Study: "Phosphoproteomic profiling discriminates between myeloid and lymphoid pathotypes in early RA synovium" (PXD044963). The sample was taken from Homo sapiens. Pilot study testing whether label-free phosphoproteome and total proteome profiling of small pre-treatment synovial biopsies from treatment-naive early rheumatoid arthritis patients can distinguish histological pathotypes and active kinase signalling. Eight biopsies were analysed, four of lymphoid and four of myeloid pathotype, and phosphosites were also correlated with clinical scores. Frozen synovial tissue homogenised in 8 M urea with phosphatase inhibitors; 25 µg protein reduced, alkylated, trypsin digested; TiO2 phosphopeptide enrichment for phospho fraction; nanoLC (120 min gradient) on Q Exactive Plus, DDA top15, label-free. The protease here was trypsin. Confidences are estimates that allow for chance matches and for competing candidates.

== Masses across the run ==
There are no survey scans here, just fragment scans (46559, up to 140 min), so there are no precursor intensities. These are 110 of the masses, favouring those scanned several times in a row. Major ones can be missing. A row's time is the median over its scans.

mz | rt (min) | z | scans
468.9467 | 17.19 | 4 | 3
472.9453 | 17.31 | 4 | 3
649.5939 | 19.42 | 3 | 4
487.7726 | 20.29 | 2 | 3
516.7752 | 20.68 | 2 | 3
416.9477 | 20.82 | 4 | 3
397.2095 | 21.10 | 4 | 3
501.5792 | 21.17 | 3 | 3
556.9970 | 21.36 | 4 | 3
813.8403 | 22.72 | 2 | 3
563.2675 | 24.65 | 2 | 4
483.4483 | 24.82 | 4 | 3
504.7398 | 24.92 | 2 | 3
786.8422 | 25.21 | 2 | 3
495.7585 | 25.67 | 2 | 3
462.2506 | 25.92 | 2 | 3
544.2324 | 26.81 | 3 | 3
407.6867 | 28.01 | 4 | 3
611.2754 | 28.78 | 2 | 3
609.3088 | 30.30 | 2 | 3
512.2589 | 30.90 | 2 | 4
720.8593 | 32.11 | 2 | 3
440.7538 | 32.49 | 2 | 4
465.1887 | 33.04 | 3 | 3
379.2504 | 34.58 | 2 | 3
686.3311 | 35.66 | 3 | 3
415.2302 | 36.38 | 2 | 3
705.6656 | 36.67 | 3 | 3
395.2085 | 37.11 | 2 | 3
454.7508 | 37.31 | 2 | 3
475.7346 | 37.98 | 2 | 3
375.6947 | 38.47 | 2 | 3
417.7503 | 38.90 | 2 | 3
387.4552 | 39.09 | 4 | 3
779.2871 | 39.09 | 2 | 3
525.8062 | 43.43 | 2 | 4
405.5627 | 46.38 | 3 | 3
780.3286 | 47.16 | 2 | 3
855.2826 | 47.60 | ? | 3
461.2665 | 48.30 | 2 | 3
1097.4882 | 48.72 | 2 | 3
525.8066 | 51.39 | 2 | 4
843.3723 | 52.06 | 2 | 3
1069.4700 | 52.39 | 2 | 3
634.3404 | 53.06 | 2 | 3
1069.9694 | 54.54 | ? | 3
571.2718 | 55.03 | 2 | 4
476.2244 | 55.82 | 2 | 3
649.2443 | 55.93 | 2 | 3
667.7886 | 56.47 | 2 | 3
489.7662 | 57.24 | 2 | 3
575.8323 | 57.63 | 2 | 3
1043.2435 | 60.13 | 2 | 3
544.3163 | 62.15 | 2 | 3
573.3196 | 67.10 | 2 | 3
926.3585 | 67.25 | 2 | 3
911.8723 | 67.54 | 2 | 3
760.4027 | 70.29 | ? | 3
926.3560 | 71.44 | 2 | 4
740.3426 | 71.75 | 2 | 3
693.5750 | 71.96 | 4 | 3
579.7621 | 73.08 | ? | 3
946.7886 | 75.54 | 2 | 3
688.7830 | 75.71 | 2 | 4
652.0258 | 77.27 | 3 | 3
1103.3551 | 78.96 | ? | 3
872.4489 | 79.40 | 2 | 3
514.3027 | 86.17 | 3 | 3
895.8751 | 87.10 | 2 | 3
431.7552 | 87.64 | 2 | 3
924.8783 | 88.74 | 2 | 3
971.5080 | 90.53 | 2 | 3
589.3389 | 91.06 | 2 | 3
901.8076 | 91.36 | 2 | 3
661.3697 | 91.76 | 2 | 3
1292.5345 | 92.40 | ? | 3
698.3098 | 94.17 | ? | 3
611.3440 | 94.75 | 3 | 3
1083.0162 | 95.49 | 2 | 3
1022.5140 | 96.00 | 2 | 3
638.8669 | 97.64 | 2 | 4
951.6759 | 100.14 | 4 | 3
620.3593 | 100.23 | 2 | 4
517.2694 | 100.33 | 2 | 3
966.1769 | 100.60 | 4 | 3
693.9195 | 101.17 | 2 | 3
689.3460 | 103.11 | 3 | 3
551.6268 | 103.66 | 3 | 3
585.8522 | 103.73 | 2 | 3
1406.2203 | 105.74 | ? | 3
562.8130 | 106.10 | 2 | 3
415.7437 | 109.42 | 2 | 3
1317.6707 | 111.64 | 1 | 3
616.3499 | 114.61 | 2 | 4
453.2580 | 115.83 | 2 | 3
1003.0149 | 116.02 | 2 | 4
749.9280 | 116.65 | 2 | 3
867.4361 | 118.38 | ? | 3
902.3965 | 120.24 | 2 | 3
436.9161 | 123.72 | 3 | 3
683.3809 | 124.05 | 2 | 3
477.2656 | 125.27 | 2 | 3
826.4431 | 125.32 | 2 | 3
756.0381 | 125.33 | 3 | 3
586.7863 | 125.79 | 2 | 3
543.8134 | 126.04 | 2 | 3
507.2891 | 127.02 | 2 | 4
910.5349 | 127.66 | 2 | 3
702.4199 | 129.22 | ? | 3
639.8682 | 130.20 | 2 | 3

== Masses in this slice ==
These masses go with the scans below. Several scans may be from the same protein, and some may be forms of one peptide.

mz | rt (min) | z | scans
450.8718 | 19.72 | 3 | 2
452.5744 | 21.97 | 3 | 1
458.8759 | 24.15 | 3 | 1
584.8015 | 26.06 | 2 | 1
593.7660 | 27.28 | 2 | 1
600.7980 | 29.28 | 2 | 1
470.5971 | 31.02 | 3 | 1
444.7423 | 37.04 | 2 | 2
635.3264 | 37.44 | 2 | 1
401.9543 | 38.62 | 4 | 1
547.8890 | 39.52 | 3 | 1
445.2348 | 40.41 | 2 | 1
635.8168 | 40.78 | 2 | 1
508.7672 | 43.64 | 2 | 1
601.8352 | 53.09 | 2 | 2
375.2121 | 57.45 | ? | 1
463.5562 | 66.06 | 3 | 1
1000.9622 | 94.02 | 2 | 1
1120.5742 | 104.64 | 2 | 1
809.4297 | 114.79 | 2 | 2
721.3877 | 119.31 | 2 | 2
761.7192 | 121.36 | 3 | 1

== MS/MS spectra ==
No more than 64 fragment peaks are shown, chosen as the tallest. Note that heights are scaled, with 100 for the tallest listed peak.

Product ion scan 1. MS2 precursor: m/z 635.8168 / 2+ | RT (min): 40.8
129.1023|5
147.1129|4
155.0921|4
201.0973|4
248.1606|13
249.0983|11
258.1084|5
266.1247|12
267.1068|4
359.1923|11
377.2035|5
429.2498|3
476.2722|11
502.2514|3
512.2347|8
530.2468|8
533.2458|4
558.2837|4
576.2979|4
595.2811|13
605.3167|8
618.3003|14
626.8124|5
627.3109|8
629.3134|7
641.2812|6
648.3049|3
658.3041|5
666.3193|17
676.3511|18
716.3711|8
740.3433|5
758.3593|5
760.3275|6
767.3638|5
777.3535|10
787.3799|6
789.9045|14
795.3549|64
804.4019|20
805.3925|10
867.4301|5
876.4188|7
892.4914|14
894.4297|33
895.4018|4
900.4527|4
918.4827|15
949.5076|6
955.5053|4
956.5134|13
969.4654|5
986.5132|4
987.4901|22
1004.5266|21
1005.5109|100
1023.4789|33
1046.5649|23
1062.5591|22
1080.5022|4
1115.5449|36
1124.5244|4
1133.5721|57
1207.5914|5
Top hit: HQSLEAEVQ[+0.9840]TK
Reliability: secure, 99%
Annotation: y1-H2O 129.1023, y1 147.1129, y2 248.1606, b2-NH3 249.0983, b2 266.1247, y3-H2O 359.1923, y3 377.2035, y4 476.2722, b9++ 512.2347, y10-H2O++ 558.2837, b5 595.2811, y5 605.3167, precursor-H2O++ 626.8124, precursor-NH3++ 627.3109, b6-H2O 648.3049, b6 666.3193, y6 676.3511, a7 767.3638, b7-H2O 777.3535, y7-H2O 787.3799, b7 795.3549, y7 805.3925, b8-H2O 876.4188, b8 894.4297, y8 918.4827, y9-H2O 987.4901, y9 1005.5109, b9 1023.4789, y10-H2O 1115.5449, b10 1124.5244, y10 1133.5721

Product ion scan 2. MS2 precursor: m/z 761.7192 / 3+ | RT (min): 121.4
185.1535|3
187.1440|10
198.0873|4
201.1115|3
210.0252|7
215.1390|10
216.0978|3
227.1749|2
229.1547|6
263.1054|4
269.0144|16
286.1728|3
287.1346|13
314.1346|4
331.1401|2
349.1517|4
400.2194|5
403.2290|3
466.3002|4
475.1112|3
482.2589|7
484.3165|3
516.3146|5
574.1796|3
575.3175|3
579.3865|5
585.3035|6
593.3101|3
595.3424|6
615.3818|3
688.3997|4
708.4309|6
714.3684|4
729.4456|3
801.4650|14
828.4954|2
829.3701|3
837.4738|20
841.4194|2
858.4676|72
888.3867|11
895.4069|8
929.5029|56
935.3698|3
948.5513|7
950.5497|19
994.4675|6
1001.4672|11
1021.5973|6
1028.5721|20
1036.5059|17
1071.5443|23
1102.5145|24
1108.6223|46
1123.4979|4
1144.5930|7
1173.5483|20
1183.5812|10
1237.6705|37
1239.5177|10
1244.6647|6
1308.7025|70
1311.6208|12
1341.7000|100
Top hit: [+43.0058]-TAAINADELPTDVAGGEVLLDR
Reliability: probable, 90%
Annotation: b2-H2O 198.0873, b2 216.0978, b3 287.1346, int(PTD) 314.1346, b4 400.2194, y3 403.2290, y4 516.3146, b6 585.3035, y5 615.3818, b8 829.3701, y16-NH3++ 841.4194, y8 858.4676, y9 929.5029, y10 1028.5721, y13 1341.7000

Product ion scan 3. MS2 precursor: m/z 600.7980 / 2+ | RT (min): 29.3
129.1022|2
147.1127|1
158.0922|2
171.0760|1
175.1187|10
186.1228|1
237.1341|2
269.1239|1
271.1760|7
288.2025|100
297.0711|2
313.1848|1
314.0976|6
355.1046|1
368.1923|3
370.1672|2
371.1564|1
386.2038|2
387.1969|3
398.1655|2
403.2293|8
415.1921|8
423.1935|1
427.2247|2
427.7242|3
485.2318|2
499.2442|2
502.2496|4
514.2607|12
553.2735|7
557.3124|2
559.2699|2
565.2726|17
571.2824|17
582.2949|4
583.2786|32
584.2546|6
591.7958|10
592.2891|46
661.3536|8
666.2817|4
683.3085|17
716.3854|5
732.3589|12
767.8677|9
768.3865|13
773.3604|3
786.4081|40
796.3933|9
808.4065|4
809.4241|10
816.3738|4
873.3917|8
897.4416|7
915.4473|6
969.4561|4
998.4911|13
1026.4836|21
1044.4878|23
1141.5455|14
Top hit: REEPGNITQ[+0.9840]R
Reliability: probable, 90%
Annotation: y1-NH3 158.0922, y1 175.1187, b2-NH3 269.1239, int(GNIT) 386.2038, a3 387.1969, b3-NH3 398.1655, b3 415.1921, precursor-H2O++ 591.7958, precursor-NH3++ 592.2891, b6-NH3 666.2817, b6 683.3085, y7 786.4081, b7 796.3933, b8 897.4416, y8 915.4473, a9 998.4911, b9 1026.4836, y9 1044.4878

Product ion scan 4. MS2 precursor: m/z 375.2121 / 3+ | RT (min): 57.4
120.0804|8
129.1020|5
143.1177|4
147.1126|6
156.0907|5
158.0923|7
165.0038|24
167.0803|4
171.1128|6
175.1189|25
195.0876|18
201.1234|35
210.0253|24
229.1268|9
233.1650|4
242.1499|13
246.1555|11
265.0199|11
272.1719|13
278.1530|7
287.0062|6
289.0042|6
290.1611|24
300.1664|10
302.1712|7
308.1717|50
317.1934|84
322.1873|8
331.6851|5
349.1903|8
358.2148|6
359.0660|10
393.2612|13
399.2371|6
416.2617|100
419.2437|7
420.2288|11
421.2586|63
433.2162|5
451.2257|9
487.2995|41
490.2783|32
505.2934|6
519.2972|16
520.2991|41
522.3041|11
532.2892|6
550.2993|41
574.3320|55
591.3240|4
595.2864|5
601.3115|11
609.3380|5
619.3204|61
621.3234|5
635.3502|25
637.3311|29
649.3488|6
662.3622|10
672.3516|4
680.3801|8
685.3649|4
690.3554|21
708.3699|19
Top hit: HGLLESAVAAR
Reliability: secure, 99%
Annotation: int(GL-CO) 143.1177, y1-NH3 158.0923, int(GL) 171.1128, y1 175.1189, b2 195.0876, y2-NH3 229.1268, int(AVA) 242.1499, y2 246.1555, b3-H2O 290.1611, y3-NH3 300.1664, b3 308.1717, y3 317.1934, a4 393.2612, y4-NH3 399.2371, y4 416.2617, b4 421.2586, y5 487.2995, a5 522.3041, b5-H2O 532.2892, b5 550.2993, y6 574.3320, a6 609.3380, b6-H2O 619.3204, b6 637.3311, y7-H2O 685.3649, b7-H2O 690.3554, b7 708.3699

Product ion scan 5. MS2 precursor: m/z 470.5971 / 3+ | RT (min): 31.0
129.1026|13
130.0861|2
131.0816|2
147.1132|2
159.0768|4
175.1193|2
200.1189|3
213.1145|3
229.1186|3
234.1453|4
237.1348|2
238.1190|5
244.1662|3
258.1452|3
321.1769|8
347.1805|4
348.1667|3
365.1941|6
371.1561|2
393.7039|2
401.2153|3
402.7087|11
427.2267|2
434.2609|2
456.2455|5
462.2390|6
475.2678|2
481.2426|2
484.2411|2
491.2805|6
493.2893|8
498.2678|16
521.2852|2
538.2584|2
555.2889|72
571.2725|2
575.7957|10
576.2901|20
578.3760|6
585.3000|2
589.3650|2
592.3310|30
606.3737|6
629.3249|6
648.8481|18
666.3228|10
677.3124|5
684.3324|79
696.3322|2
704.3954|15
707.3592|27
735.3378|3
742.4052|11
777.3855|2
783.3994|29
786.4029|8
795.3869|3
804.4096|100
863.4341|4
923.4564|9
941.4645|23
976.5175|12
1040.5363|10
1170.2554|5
Top hit: LKQVHPDTGISSK
Reliability: secure, 99%
Annotation: y1-H2O 129.1026, y1-NH3 130.0861, int(TG-CO) 131.0816, y1 147.1132, int(TG) 159.0768, y2 234.1453, int(VH) 237.1348, int(GIS) 258.1452, y3 321.1769, int(QVH) 365.1941, int(PDTG) 371.1561, y8-H2O++ 393.7039, b7-NH3++ 401.2153, y8++ 402.7087, y4 434.2609, y9-H2O++ 462.2390, int(PDTGI) 484.2411, y5 491.2805, int(KQVH) 493.2893, int(PDTGIS) 571.2725, y11-H2O++ 575.7957, y11-NH3++ 576.2901, a5 578.3760, y6 592.3310, b5 606.3737, y12++ 648.8481, y7 707.3592, y8-H2O 786.4029, y8 804.4096, y9-H2O 923.4564, y9 941.4645, b9 976.5175, y10 1040.5363

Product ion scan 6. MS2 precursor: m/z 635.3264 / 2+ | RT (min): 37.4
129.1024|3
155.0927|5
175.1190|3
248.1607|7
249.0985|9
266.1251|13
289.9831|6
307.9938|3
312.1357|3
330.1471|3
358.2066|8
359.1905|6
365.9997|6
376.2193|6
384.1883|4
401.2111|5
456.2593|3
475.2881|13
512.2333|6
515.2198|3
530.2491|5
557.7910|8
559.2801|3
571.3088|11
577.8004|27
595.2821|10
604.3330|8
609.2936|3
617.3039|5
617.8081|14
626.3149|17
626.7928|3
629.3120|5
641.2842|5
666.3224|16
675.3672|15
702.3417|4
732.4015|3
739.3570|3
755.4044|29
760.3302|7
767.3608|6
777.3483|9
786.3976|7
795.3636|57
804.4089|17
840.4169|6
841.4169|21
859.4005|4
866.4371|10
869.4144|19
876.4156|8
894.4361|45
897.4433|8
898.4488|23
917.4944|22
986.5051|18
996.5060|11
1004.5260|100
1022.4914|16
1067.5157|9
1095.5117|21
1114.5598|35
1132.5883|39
Against scan 1, this peptide measures about 0.98 Da lighter. Recurring here: scan 1's b2, b5, b6, b7, b8 and y2. Shifted by that mass: that scan's b9 to 1022.4914, y3 to 376.2193, y4 to 475.2881, y5 to 604.3330, y6 to 675.3672.
Top hit: HQSLEAEVQTK
Reliability: secure, 99%
Annotation: y1-H2O 129.1024, y2 248.1607, b2-NH3 249.0985, b2 266.1251, y3-H2O 358.2066, y3-NH3 359.1905, y3 376.2193, y4 475.2881, y10-H2O++ 557.7910, b5 595.2821, y5 604.3330, precursor-H2O++ 626.3149, b6 666.3224, y6 675.3672, b7-H2O 777.3483, y7-H2O 786.3976, b7 795.3636, y7 804.4089, a8 866.4371, b8-H2O 876.4156, b8 894.4361, y8 917.4944, y9 1004.5260, b9 1022.4914, y10 1132.5883

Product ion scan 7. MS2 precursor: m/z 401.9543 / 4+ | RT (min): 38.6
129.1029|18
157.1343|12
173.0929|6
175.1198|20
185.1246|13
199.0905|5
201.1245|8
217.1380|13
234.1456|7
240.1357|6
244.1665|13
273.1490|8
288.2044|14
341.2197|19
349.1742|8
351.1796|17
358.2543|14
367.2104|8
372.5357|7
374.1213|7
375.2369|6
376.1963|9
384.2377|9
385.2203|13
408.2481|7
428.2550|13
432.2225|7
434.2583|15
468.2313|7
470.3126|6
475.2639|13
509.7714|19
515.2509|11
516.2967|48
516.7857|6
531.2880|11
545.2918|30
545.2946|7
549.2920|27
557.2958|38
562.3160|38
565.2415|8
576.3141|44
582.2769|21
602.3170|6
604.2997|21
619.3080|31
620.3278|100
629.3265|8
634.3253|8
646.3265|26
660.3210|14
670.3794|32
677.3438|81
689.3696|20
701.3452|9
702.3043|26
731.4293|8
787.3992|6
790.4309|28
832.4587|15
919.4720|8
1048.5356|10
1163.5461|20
Top hit: IAEKDEEIDQMKR
Reliability: secure, 99%
Annotation: a2 157.1343, y1 175.1198, y4-NH3++ 273.1490, int(DEE) 374.1213, y3 434.2583, y4-NH3 545.2918, b5 557.2958, y4 562.3160, y9++ 582.2769, y10++ 646.3265, y5-NH3 660.3210, y5 677.3438, y6 790.4309, y7 919.4720, y9 1163.5461

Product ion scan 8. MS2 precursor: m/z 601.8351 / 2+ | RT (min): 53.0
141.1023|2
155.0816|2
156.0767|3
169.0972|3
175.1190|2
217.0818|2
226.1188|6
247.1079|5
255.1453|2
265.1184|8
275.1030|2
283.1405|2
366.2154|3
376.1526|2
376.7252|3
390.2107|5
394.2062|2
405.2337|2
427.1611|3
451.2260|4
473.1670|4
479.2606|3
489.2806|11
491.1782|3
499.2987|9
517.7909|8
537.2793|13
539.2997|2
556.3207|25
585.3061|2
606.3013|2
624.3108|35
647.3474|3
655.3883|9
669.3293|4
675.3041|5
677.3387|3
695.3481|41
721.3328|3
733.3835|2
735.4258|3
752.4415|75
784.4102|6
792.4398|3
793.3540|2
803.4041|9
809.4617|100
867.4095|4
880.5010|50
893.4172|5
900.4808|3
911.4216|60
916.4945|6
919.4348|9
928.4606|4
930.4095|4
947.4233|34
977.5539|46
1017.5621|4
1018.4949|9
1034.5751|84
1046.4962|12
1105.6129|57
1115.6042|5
Top hit: PAGPAGPVGPVGAR
Reliability: secure, 99%
Annotation: a2 141.1023, int(GP) 155.0816, b2 169.0972, y1 175.1190, b3 226.1188, int(GPAG) 283.1405, a5 366.2154, y8++ 376.7252, b5 394.2062, y9++ 405.2337, b6 451.2260, int(PAGPVG) 479.2606, y11++ 489.2806, y5 499.2987, y12++ 517.7909, y6 556.3207, b8 647.3474, y7 655.3883, y8 752.4415, y9-NH3 792.4398, y9 809.4617, y10 880.5010, y11 977.5539, y12 1034.5751, y13 1105.6129

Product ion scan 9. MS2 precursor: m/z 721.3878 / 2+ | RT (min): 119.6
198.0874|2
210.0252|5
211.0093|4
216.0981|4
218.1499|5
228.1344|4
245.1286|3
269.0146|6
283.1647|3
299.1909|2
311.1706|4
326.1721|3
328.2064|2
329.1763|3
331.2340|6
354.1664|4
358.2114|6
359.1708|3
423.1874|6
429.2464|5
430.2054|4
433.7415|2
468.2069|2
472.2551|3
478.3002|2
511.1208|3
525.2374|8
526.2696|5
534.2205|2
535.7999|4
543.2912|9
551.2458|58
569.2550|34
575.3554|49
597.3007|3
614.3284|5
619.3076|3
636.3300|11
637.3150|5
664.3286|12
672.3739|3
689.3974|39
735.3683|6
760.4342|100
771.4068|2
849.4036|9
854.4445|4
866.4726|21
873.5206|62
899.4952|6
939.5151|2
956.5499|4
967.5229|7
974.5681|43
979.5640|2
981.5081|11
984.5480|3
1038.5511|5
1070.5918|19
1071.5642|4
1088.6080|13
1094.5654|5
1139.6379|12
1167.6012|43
Top hit: [-17.0265]-QELNTLANPFLAK
Reliability: secure, 99%
Annotation: int(NT-H2O) 198.0874, int(NT) 216.0981, y2 218.1499, int(LN) 228.1344, int(PF) 245.1286, a3 326.1721, y3 331.2340, b3 354.1664, int(PFL) 358.2114, int(NPF) 359.1708, int(PFLA) 429.2464, int(ANPF) 430.2054, b4 468.2069, int(NPFL) 472.2551, y4 478.3002, y10-H2O++ 535.7999, b5-H2O 551.2458, b5 569.2550, y5 575.3554, b6-H2O 664.3286, y6-NH3 672.3739, y6 689.3974, b7-H2O 735.3683, y7 760.4342, b8-H2O 849.4036, y8 873.5206, y9-H2O 956.5499, y9 974.5681, y10-H2O 1070.5918, y10 1088.6080

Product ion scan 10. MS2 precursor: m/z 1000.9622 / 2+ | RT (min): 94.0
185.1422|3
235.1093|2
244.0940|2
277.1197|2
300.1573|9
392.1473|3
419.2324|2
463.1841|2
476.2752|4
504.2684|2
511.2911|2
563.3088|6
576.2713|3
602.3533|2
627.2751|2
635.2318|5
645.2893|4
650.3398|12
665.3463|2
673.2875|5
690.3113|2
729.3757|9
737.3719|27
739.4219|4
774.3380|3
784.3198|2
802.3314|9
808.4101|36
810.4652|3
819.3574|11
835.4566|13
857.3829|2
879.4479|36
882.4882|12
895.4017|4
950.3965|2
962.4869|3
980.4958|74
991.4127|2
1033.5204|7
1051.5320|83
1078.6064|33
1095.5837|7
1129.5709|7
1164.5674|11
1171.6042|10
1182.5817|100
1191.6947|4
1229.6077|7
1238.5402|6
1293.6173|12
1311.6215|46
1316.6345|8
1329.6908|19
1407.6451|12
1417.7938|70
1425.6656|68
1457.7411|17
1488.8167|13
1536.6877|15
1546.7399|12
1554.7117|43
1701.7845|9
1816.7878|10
Top hit: ALDFENEMATAASSSSLEK
Reliability: secure, 99%
Annotation: int(EN) 244.0940, int(FE) 277.1197, b3 300.1573, int(DFE) 392.1473, y4 476.2752, y5 563.3088, b5 576.2713, y6 650.3398, b6-NH3 673.2875, b6 690.3113, y7 737.3719, b7-NH3 802.3314, y8 808.4101, b7 819.3574, y9 879.4479, b8 950.3965, y10-H2O 962.4869, y10 980.4958, y11-H2O 1033.5204, y11 1051.5320, y12-H2O 1164.5674, y12 1182.5817, y13-H2O 1293.6173, y13 1311.6215, y14-H2O 1407.6451, y14 1425.6656, y15-H2O 1536.6877, y15 1554.7117, y16 1701.7845, y17 1816.7878

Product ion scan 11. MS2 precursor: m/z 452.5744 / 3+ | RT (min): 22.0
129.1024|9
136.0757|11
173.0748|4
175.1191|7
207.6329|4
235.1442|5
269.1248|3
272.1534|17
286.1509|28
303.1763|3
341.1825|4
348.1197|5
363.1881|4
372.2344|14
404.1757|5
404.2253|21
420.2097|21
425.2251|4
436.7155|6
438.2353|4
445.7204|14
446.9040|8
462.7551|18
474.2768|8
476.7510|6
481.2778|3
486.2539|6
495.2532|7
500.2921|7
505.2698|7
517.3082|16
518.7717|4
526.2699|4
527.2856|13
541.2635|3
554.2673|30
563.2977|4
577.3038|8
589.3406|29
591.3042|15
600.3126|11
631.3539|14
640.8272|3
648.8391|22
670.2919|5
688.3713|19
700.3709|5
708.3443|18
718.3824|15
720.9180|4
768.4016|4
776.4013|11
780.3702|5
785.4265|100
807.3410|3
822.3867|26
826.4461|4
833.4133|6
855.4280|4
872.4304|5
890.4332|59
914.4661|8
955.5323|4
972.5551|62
Top hit: RREEPGNITQR
Reliability: secure, 99%
Annotation: y1 175.1191, int(PGN) 269.1248, b4++ 286.1509, y2 303.1763, b6++ 363.1881, y3 404.2253, b7++ 420.2097, b3-NH3 425.2251, precursor-NH3+++ 446.9040, b8++ 476.7510, y4 517.3082, b4-NH3 554.2673, b10++ 591.3042, y10++ 600.3126, y5 631.3539, y6 688.3713, b6-NH3 708.3443, y7-NH3 768.4016, y7 785.4265, b7-NH3 822.3867, y8 914.4661

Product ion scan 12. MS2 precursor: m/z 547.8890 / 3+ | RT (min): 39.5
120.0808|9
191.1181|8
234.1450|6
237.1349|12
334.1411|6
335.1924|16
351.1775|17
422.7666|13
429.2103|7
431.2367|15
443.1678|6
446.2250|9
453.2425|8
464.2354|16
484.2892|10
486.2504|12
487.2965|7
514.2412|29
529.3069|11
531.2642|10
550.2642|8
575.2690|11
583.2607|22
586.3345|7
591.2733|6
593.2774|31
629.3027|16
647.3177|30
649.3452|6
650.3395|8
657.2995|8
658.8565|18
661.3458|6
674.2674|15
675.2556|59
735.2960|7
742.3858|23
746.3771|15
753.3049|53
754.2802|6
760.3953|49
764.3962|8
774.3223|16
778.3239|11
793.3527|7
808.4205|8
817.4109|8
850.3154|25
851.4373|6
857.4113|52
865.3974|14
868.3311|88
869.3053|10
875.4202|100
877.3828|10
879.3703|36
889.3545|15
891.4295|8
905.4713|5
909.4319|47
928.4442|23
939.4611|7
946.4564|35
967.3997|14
Top hit: VHN[+0.9840]YC[+57.0215]VDC[+57.0215]EETSK
Reliability: uncertain, 45%
Annotation: y2 234.1450, b2 237.1349, y3 335.1924, y4-H2O 446.2250, y4 464.2354, y5-H2O 575.2690, y5 593.2774, b5 675.2556, y6-H2O 735.2960, y6 753.3049, b6 774.3223, y7 868.3311, b7 889.3545, y8 967.3997

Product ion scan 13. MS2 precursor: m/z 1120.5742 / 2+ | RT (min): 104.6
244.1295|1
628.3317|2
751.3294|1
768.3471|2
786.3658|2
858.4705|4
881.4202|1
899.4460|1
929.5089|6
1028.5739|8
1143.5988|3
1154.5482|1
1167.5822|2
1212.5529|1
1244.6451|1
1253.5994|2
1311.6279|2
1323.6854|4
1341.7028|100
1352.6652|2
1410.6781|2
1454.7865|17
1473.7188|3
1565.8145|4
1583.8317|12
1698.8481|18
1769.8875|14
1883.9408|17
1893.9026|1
Relative to scan 2, the neutral mass is about 43.00 Da lighter. Shared peaks include that scan's y8, y9, y10 and y13. Shifted by that mass: that scan's b3 to 244.1295, b8 to 786.3658.
Top hit: TAAINADELPTDVAGGEVLLDR
Reliability: secure, 99%
Annotation: b3 244.1295, b8-H2O 768.3471, b8 786.3658, y8 858.4705, b9 899.4460, y9 929.5089, y10 1028.5739, y11 1143.5988, y12 1244.6451, b13 1311.6279, y13-H2O 1323.6854, y13 1341.7028, y14 1454.7865, y15-H2O 1565.8145, y15 1583.8317, y16 1698.8481, y17 1769.8875, y18 1883.9408

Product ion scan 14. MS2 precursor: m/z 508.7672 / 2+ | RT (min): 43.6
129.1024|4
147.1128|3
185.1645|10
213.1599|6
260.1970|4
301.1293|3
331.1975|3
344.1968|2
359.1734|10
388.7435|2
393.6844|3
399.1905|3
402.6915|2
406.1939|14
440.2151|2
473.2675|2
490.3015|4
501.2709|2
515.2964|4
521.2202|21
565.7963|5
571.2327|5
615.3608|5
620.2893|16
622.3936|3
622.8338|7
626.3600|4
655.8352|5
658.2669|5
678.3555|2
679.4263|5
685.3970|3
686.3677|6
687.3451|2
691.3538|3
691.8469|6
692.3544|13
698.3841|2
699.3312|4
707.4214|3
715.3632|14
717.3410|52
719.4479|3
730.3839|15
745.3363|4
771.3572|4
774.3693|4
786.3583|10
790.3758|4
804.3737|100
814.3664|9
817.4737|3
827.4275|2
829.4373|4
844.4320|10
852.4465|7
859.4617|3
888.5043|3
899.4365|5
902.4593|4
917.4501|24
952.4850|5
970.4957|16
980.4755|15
Top hit: VLSPVDSGN[+0.9840]K
Reliability: probable, 95%
Annotation: y1-H2O 129.1024, y1 147.1128, a2 185.1645, b2 213.1599, y7++ 359.1734, y8-H2O++ 393.6844, int(SPVD) 399.1905, y8++ 402.6915, y4 406.1939, y5 521.2202, int(PVDSGN[+0.9840]) 571.2327, y6 620.2893, y7-H2O 699.3312, y7 717.3410, y8-H2O 786.3583, y8 804.3737, y9 917.4501

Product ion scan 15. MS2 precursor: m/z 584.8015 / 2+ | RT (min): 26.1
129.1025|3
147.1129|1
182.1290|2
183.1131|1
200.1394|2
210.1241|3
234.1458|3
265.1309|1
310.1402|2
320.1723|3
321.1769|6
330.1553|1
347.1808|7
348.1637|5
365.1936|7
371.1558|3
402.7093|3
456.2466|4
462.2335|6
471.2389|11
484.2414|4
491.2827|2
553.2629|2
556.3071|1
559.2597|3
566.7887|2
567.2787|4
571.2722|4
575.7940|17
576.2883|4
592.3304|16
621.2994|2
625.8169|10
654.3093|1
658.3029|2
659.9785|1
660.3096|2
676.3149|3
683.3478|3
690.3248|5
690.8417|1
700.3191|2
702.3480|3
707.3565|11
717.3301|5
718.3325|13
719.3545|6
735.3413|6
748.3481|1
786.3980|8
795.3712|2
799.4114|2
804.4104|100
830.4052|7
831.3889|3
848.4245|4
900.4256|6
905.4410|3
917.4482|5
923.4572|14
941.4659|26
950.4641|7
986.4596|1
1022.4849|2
Relative to scan 5, this peptide measures about 241.18 Da lighter. Shared peaks include that scan's y2, y3, y5, y6, y7, y8, y8++ and y9. Moved by the same mass: scan 5's b5 to 365.1936 (b3 here), b9 to 735.3413 (b7 here).
Top hit: QVHPDTGISSK
Reliability: secure, 99%
Annotation: y1-H2O 129.1025, y1 147.1129, a2 200.1394, b2-H2O 210.1241, y2 234.1458, y3 321.1769, b3-H2O 347.1808, b3-NH3 348.1637, b3 365.1936, int(PDTG) 371.1558, y8++ 402.7093, y9-H2O++ 462.2335, y9++ 471.2389, int(PDTGI) 484.2414, y5 491.2827, b5-H2O 559.2597, int(PDTGIS) 571.2722, precursor-H2O++ 575.7940, precursor-NH3++ 576.2883, y6 592.3304, b6-H2O 660.3096, y7-NH3 690.3248, y7 707.3565, b7-H2O 717.3301, b7 735.3413, y8-H2O 786.3980, y8 804.4104, b8 848.4245, b9-H2O 917.4482, y9-H2O 923.4572, y9 941.4659, b10 1022.4849

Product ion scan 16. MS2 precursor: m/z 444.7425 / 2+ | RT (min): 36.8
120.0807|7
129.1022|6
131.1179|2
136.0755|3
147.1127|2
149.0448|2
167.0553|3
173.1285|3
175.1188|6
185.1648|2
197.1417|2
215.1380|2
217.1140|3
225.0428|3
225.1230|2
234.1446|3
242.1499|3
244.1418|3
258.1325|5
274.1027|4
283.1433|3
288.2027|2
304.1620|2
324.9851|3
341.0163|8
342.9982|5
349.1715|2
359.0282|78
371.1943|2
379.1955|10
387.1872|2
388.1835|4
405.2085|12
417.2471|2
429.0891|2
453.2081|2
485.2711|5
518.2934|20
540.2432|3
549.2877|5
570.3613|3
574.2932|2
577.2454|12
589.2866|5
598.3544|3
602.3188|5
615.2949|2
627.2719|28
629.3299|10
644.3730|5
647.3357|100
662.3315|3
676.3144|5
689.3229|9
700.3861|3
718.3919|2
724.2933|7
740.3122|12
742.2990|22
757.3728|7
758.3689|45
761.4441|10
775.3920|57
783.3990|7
Top hit: IQEITER
Reliability: probable, 90%
Could also be: IQELTER (outside chance, 5%)
Annotation (top candidate): y1 175.1188, int(IT) 215.1380, b2-NH3 225.1230, b2 242.1499, y2 304.1620, b3 371.1943, y6-H2O++ 379.1955, y3-NH3 388.1835, y3 405.2085, y4 518.2934, y5-H2O 629.3299, y5 647.3357, y6-NH3 758.3689, y6 775.3920

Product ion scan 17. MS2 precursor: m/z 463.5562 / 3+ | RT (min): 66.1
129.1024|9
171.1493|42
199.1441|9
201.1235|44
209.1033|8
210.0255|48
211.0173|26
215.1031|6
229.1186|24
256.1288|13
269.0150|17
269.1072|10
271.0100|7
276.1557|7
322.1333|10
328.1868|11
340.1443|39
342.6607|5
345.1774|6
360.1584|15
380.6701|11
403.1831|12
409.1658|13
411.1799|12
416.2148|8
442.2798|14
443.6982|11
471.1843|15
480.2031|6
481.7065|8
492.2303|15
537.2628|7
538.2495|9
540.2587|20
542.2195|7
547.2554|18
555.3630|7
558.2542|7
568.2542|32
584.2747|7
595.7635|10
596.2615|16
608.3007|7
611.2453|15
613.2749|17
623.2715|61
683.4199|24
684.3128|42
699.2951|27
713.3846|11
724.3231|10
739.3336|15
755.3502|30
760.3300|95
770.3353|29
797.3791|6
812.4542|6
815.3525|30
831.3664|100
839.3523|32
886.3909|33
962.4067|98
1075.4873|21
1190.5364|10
Top hit: VVDLMAHMASK[+58.0055]E
Reliability: uncertain, 45%
Annotation: a2 171.1493, b2 199.1441, int(VDL) 328.1868, int(MAH) 340.1443, int(ASK[+58.0055]) 345.1774, int(DLM) 360.1584, y6++ 380.6701, y3-H2O 403.1831, int(AHMA) 411.1799, int(MAHM) 471.1843, y8++ 481.7065, y4 492.2303, y9++ 538.2495, y10++ 595.7635, y5 623.2715, y6 760.3300, y7 831.3664, y8 962.4067, y9 1075.4873

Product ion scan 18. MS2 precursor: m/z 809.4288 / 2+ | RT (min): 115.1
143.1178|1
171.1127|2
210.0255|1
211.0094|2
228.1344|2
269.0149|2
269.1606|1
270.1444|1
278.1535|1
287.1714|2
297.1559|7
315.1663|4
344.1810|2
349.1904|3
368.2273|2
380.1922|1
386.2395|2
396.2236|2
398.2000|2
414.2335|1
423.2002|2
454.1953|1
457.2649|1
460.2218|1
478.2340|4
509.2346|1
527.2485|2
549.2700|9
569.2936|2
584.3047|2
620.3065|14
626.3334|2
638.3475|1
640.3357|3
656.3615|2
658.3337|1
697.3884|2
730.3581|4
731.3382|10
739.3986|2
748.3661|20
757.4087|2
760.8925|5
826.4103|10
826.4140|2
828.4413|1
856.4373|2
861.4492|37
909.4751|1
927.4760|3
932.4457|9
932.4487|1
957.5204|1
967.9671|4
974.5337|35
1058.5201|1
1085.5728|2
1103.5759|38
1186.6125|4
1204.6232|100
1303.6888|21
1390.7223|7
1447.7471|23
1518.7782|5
Top hit: VAGSVTELIQAAEAMK
Reliability: secure, 99%
Annotation: a2 143.1178, b2 171.1127, b3 228.1344, y2 278.1535, a4 287.1714, b4-H2O 297.1559, b4 315.1663, int(TEL) 344.1810, y3 349.1904, a5 386.2395, b5-H2O 396.2236, b5 414.2335, int(TELI) 457.2649, y4-H2O 460.2218, y4 478.2340, y5 549.2700, y6 620.3065, y7-H2O 730.3581, y7-NH3 731.3382, b8-H2O 739.3986, y7 748.3661, b8 757.4087, y8 861.4492, y9 974.5337, y10-H2O 1085.5728, y10 1103.5759, y11-H2O 1186.6125, y11 1204.6232, y12 1303.6888, y13 1390.7223, y14 1447.7471, y15 1518.7782

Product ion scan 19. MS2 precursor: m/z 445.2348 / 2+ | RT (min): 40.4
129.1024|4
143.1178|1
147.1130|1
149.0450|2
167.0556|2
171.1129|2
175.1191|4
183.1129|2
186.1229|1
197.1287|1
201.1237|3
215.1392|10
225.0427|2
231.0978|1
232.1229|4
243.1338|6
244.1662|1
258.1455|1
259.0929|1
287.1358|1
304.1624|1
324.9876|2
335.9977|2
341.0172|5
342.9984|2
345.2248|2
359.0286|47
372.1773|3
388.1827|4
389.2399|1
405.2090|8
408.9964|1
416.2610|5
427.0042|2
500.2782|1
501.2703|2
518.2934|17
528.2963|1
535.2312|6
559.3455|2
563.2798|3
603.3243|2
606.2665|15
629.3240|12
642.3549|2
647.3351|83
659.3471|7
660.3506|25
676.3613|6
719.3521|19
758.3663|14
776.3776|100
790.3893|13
Against scan 16, the neutral mass is about 0.98 Da heavier. Recurring here: scan 16's y1, y2, y3, y4 and y5. Moved by the same mass: scan 16's b2 to 243.1338, b3 to 372.1773, y6 to 776.3776.
Top hit: IQ[+0.9840]EITER
Reliability: secure, 99%
Annotation: y1 175.1191, a2 215.1392, int(TE) 231.0978, b2 243.1338, int(Q[+0.9840]E) 259.0929, y2-NH3 287.1358, y2 304.1624, b3 372.1773, y3-NH3 388.1827, y3 405.2090, y4-H2O 500.2782, y4-NH3 501.2703, y4 518.2934, y5-H2O 629.3240, y5 647.3351, y6-H2O 758.3663, y6 776.3776

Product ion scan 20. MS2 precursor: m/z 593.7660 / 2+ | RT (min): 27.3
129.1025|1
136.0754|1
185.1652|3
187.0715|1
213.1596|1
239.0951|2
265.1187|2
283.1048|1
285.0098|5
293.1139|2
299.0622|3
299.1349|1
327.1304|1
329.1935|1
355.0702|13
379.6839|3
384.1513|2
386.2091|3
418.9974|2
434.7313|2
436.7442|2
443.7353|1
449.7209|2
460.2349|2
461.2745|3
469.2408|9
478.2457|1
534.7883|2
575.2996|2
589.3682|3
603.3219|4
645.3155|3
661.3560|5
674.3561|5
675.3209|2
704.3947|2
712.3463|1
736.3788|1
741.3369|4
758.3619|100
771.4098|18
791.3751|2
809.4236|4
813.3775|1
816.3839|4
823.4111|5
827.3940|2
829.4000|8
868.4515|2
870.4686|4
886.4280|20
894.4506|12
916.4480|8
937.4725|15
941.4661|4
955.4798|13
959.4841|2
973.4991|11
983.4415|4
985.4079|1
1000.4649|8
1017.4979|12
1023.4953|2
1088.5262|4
Top hit: GENGAP[+15.9949]GQMGPR
Reliability: favoured, 80%
Annotation: b2 187.0715, b3-H2O 283.1048, int(P[+15.9949]GQ) 299.1349, y3 329.1935, y7++ 379.6839, y4 460.2349, y6 645.3155, y7-NH3 741.3369, y7 758.3619, y8 829.4000, y9 886.4280, y10-NH3 983.4415, y10 1000.4649

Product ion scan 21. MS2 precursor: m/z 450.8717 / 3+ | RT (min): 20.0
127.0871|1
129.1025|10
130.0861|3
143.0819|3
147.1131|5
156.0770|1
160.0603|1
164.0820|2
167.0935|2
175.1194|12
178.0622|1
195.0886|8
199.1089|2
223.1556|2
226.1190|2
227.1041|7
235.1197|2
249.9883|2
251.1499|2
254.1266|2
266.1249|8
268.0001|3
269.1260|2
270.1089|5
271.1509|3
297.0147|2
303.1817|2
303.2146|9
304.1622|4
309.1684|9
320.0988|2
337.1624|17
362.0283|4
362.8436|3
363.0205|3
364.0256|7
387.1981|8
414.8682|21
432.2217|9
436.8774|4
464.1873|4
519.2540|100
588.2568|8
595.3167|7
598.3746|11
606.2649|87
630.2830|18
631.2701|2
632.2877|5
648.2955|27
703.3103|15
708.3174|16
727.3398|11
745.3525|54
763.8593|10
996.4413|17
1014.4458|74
Top hit: AAGHPGDPESQQ[+0.9840]R
Reliability: probable, 85%
Could also be: AAGHPGDPESQ[+0.9840]QR (outside chance, 10%)
Annotation (top candidate): b2 143.0819, int(GH-CO) 167.0935, y1 175.1194, int(GH) 195.0886, int(PE-CO) 199.1089, int(PE) 227.1041, int(HP) 235.1197, int(AGH) 266.1249, int(PGD) 270.1089, y2 304.1622, a4 309.1684, b4 337.1624, y3 432.2217, y4 519.2540, b7-H2O 588.2568, b7 606.2649, y5-H2O 630.2830, y5-NH3 631.2701, y5 648.2955, y6-H2O 727.3398, y6 745.3525, y9-H2O 996.4413, y9 1014.4458

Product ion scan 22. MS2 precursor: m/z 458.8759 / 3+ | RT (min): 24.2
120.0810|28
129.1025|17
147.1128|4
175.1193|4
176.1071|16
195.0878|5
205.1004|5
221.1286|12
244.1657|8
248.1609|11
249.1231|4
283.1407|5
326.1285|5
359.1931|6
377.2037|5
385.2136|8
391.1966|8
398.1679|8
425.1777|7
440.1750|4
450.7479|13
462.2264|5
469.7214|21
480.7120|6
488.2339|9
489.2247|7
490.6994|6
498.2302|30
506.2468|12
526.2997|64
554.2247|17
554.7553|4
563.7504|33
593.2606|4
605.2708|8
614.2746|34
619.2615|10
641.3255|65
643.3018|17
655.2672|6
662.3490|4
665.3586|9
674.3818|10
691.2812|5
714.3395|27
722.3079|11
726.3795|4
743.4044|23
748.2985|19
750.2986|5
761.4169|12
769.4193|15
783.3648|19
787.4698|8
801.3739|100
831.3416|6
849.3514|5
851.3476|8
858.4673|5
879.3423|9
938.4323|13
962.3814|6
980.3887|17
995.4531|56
Top hit: FTMGHSAHEETK
Reliability: secure, 99%
Annotation: immonium F 120.0810, y1-H2O 129.1025, y1 147.1128, int(GH) 195.0878, a2 221.1286, y2 248.1609, b2 249.1231, int(MGH) 326.1285, y3-H2O 359.1931, y3 377.2037, int(SAHE) 425.1777, y8++ 469.7214, y4-H2O 488.2339, y9++ 498.2302, y4 506.2468, y10++ 563.7504, y11-H2O++ 605.2708, y11++ 614.2746, y5 643.3018, y6 714.3395, y7-H2O 783.3648, y7 801.3739, y8 938.4323, y9 995.4531

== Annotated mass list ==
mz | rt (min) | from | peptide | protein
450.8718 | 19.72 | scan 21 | AAGHPGDPESQQ[+0.9840]R (site uncertain) | TLN1
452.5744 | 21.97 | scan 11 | RREEPGNITQR | SPTA1
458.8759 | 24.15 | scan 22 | FTMGHSAHEETK | SPTA1
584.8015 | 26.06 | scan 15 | QVHPDTGISSK | H2BC26 (or a close relative)
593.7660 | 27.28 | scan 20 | GENGAP[+15.9949]GQMGPR (uncertain) | COL1A1, if the peptide is right
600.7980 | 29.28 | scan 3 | REEPGNITQ[+0.9840]R | SPTA1
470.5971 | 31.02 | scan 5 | LKQVHPDTGISSK | H2BC26 (or a close relative)
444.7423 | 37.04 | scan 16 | IQEITER | SPTA1 (or a close relative)
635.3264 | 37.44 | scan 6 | HQSLEAEVQTK | SPTA1
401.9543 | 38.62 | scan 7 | IAEKDEEIDQMKR | MYH1
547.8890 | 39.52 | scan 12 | VHN[+0.9840]YC[+57.0215]VDC[+57.0215]EETSK (only a guess) | SPTB, if the peptide is right
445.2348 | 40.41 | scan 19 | IQ[+0.9840]EITER | SPTA1 (or a close relative)
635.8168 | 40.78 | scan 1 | HQSLEAEVQ[+0.9840]TK | SPTA1
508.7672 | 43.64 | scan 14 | VLSPVDSGN[+0.9840]K | SPTB
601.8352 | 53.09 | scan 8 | PAGPAGPVGPVGAR | COL1A1
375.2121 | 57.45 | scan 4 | HGLLESAVAAR | SPTA1
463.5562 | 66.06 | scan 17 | VVDLMAHMASK[+58.0055]E (only a guess) | GAPDH, if the peptide is right
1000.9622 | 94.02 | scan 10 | ALDFENEMATAASSSSLEK | ACTA1 (or a close relative)
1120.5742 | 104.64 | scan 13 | TAAINADELPTDVAGGEVLLDR | SPTA1
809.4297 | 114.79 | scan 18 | VAGSVTELIQAAEAMK | TLN1
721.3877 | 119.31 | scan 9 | [-17.0265]-QELNTLANPFLAK | AHSP
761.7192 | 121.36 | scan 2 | [+43.0058]-TAAINADELPTDVAGGEVLLDR | SPTA1

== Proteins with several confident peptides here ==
- Scans 1, 2, 3, 4, 6, 11, 13, 16, 19 and 22: 7 peptides of Spectrin alpha chain, erythrocytic 1 (SPTA1, P02549). These scans cover residues 94-104, 119-130, 390-411, 729-739, 849-855 and 1046-1056 of its 2419 residues. 1 of the peptides could also come from a close relative.
- Scans 5 and 15: 2 peptides of Histone H2B type 3-B (H2BC26, Q8N257). These scans cover residues 46-58 of its 126 residues. Each could also come from a close relative.
- Scans 18 and 21: 2 peptides of Talin-1 (TLN1, Q9Y490). These scans cover residues 1172-1184 and 2276-2291 of its 2541 residues.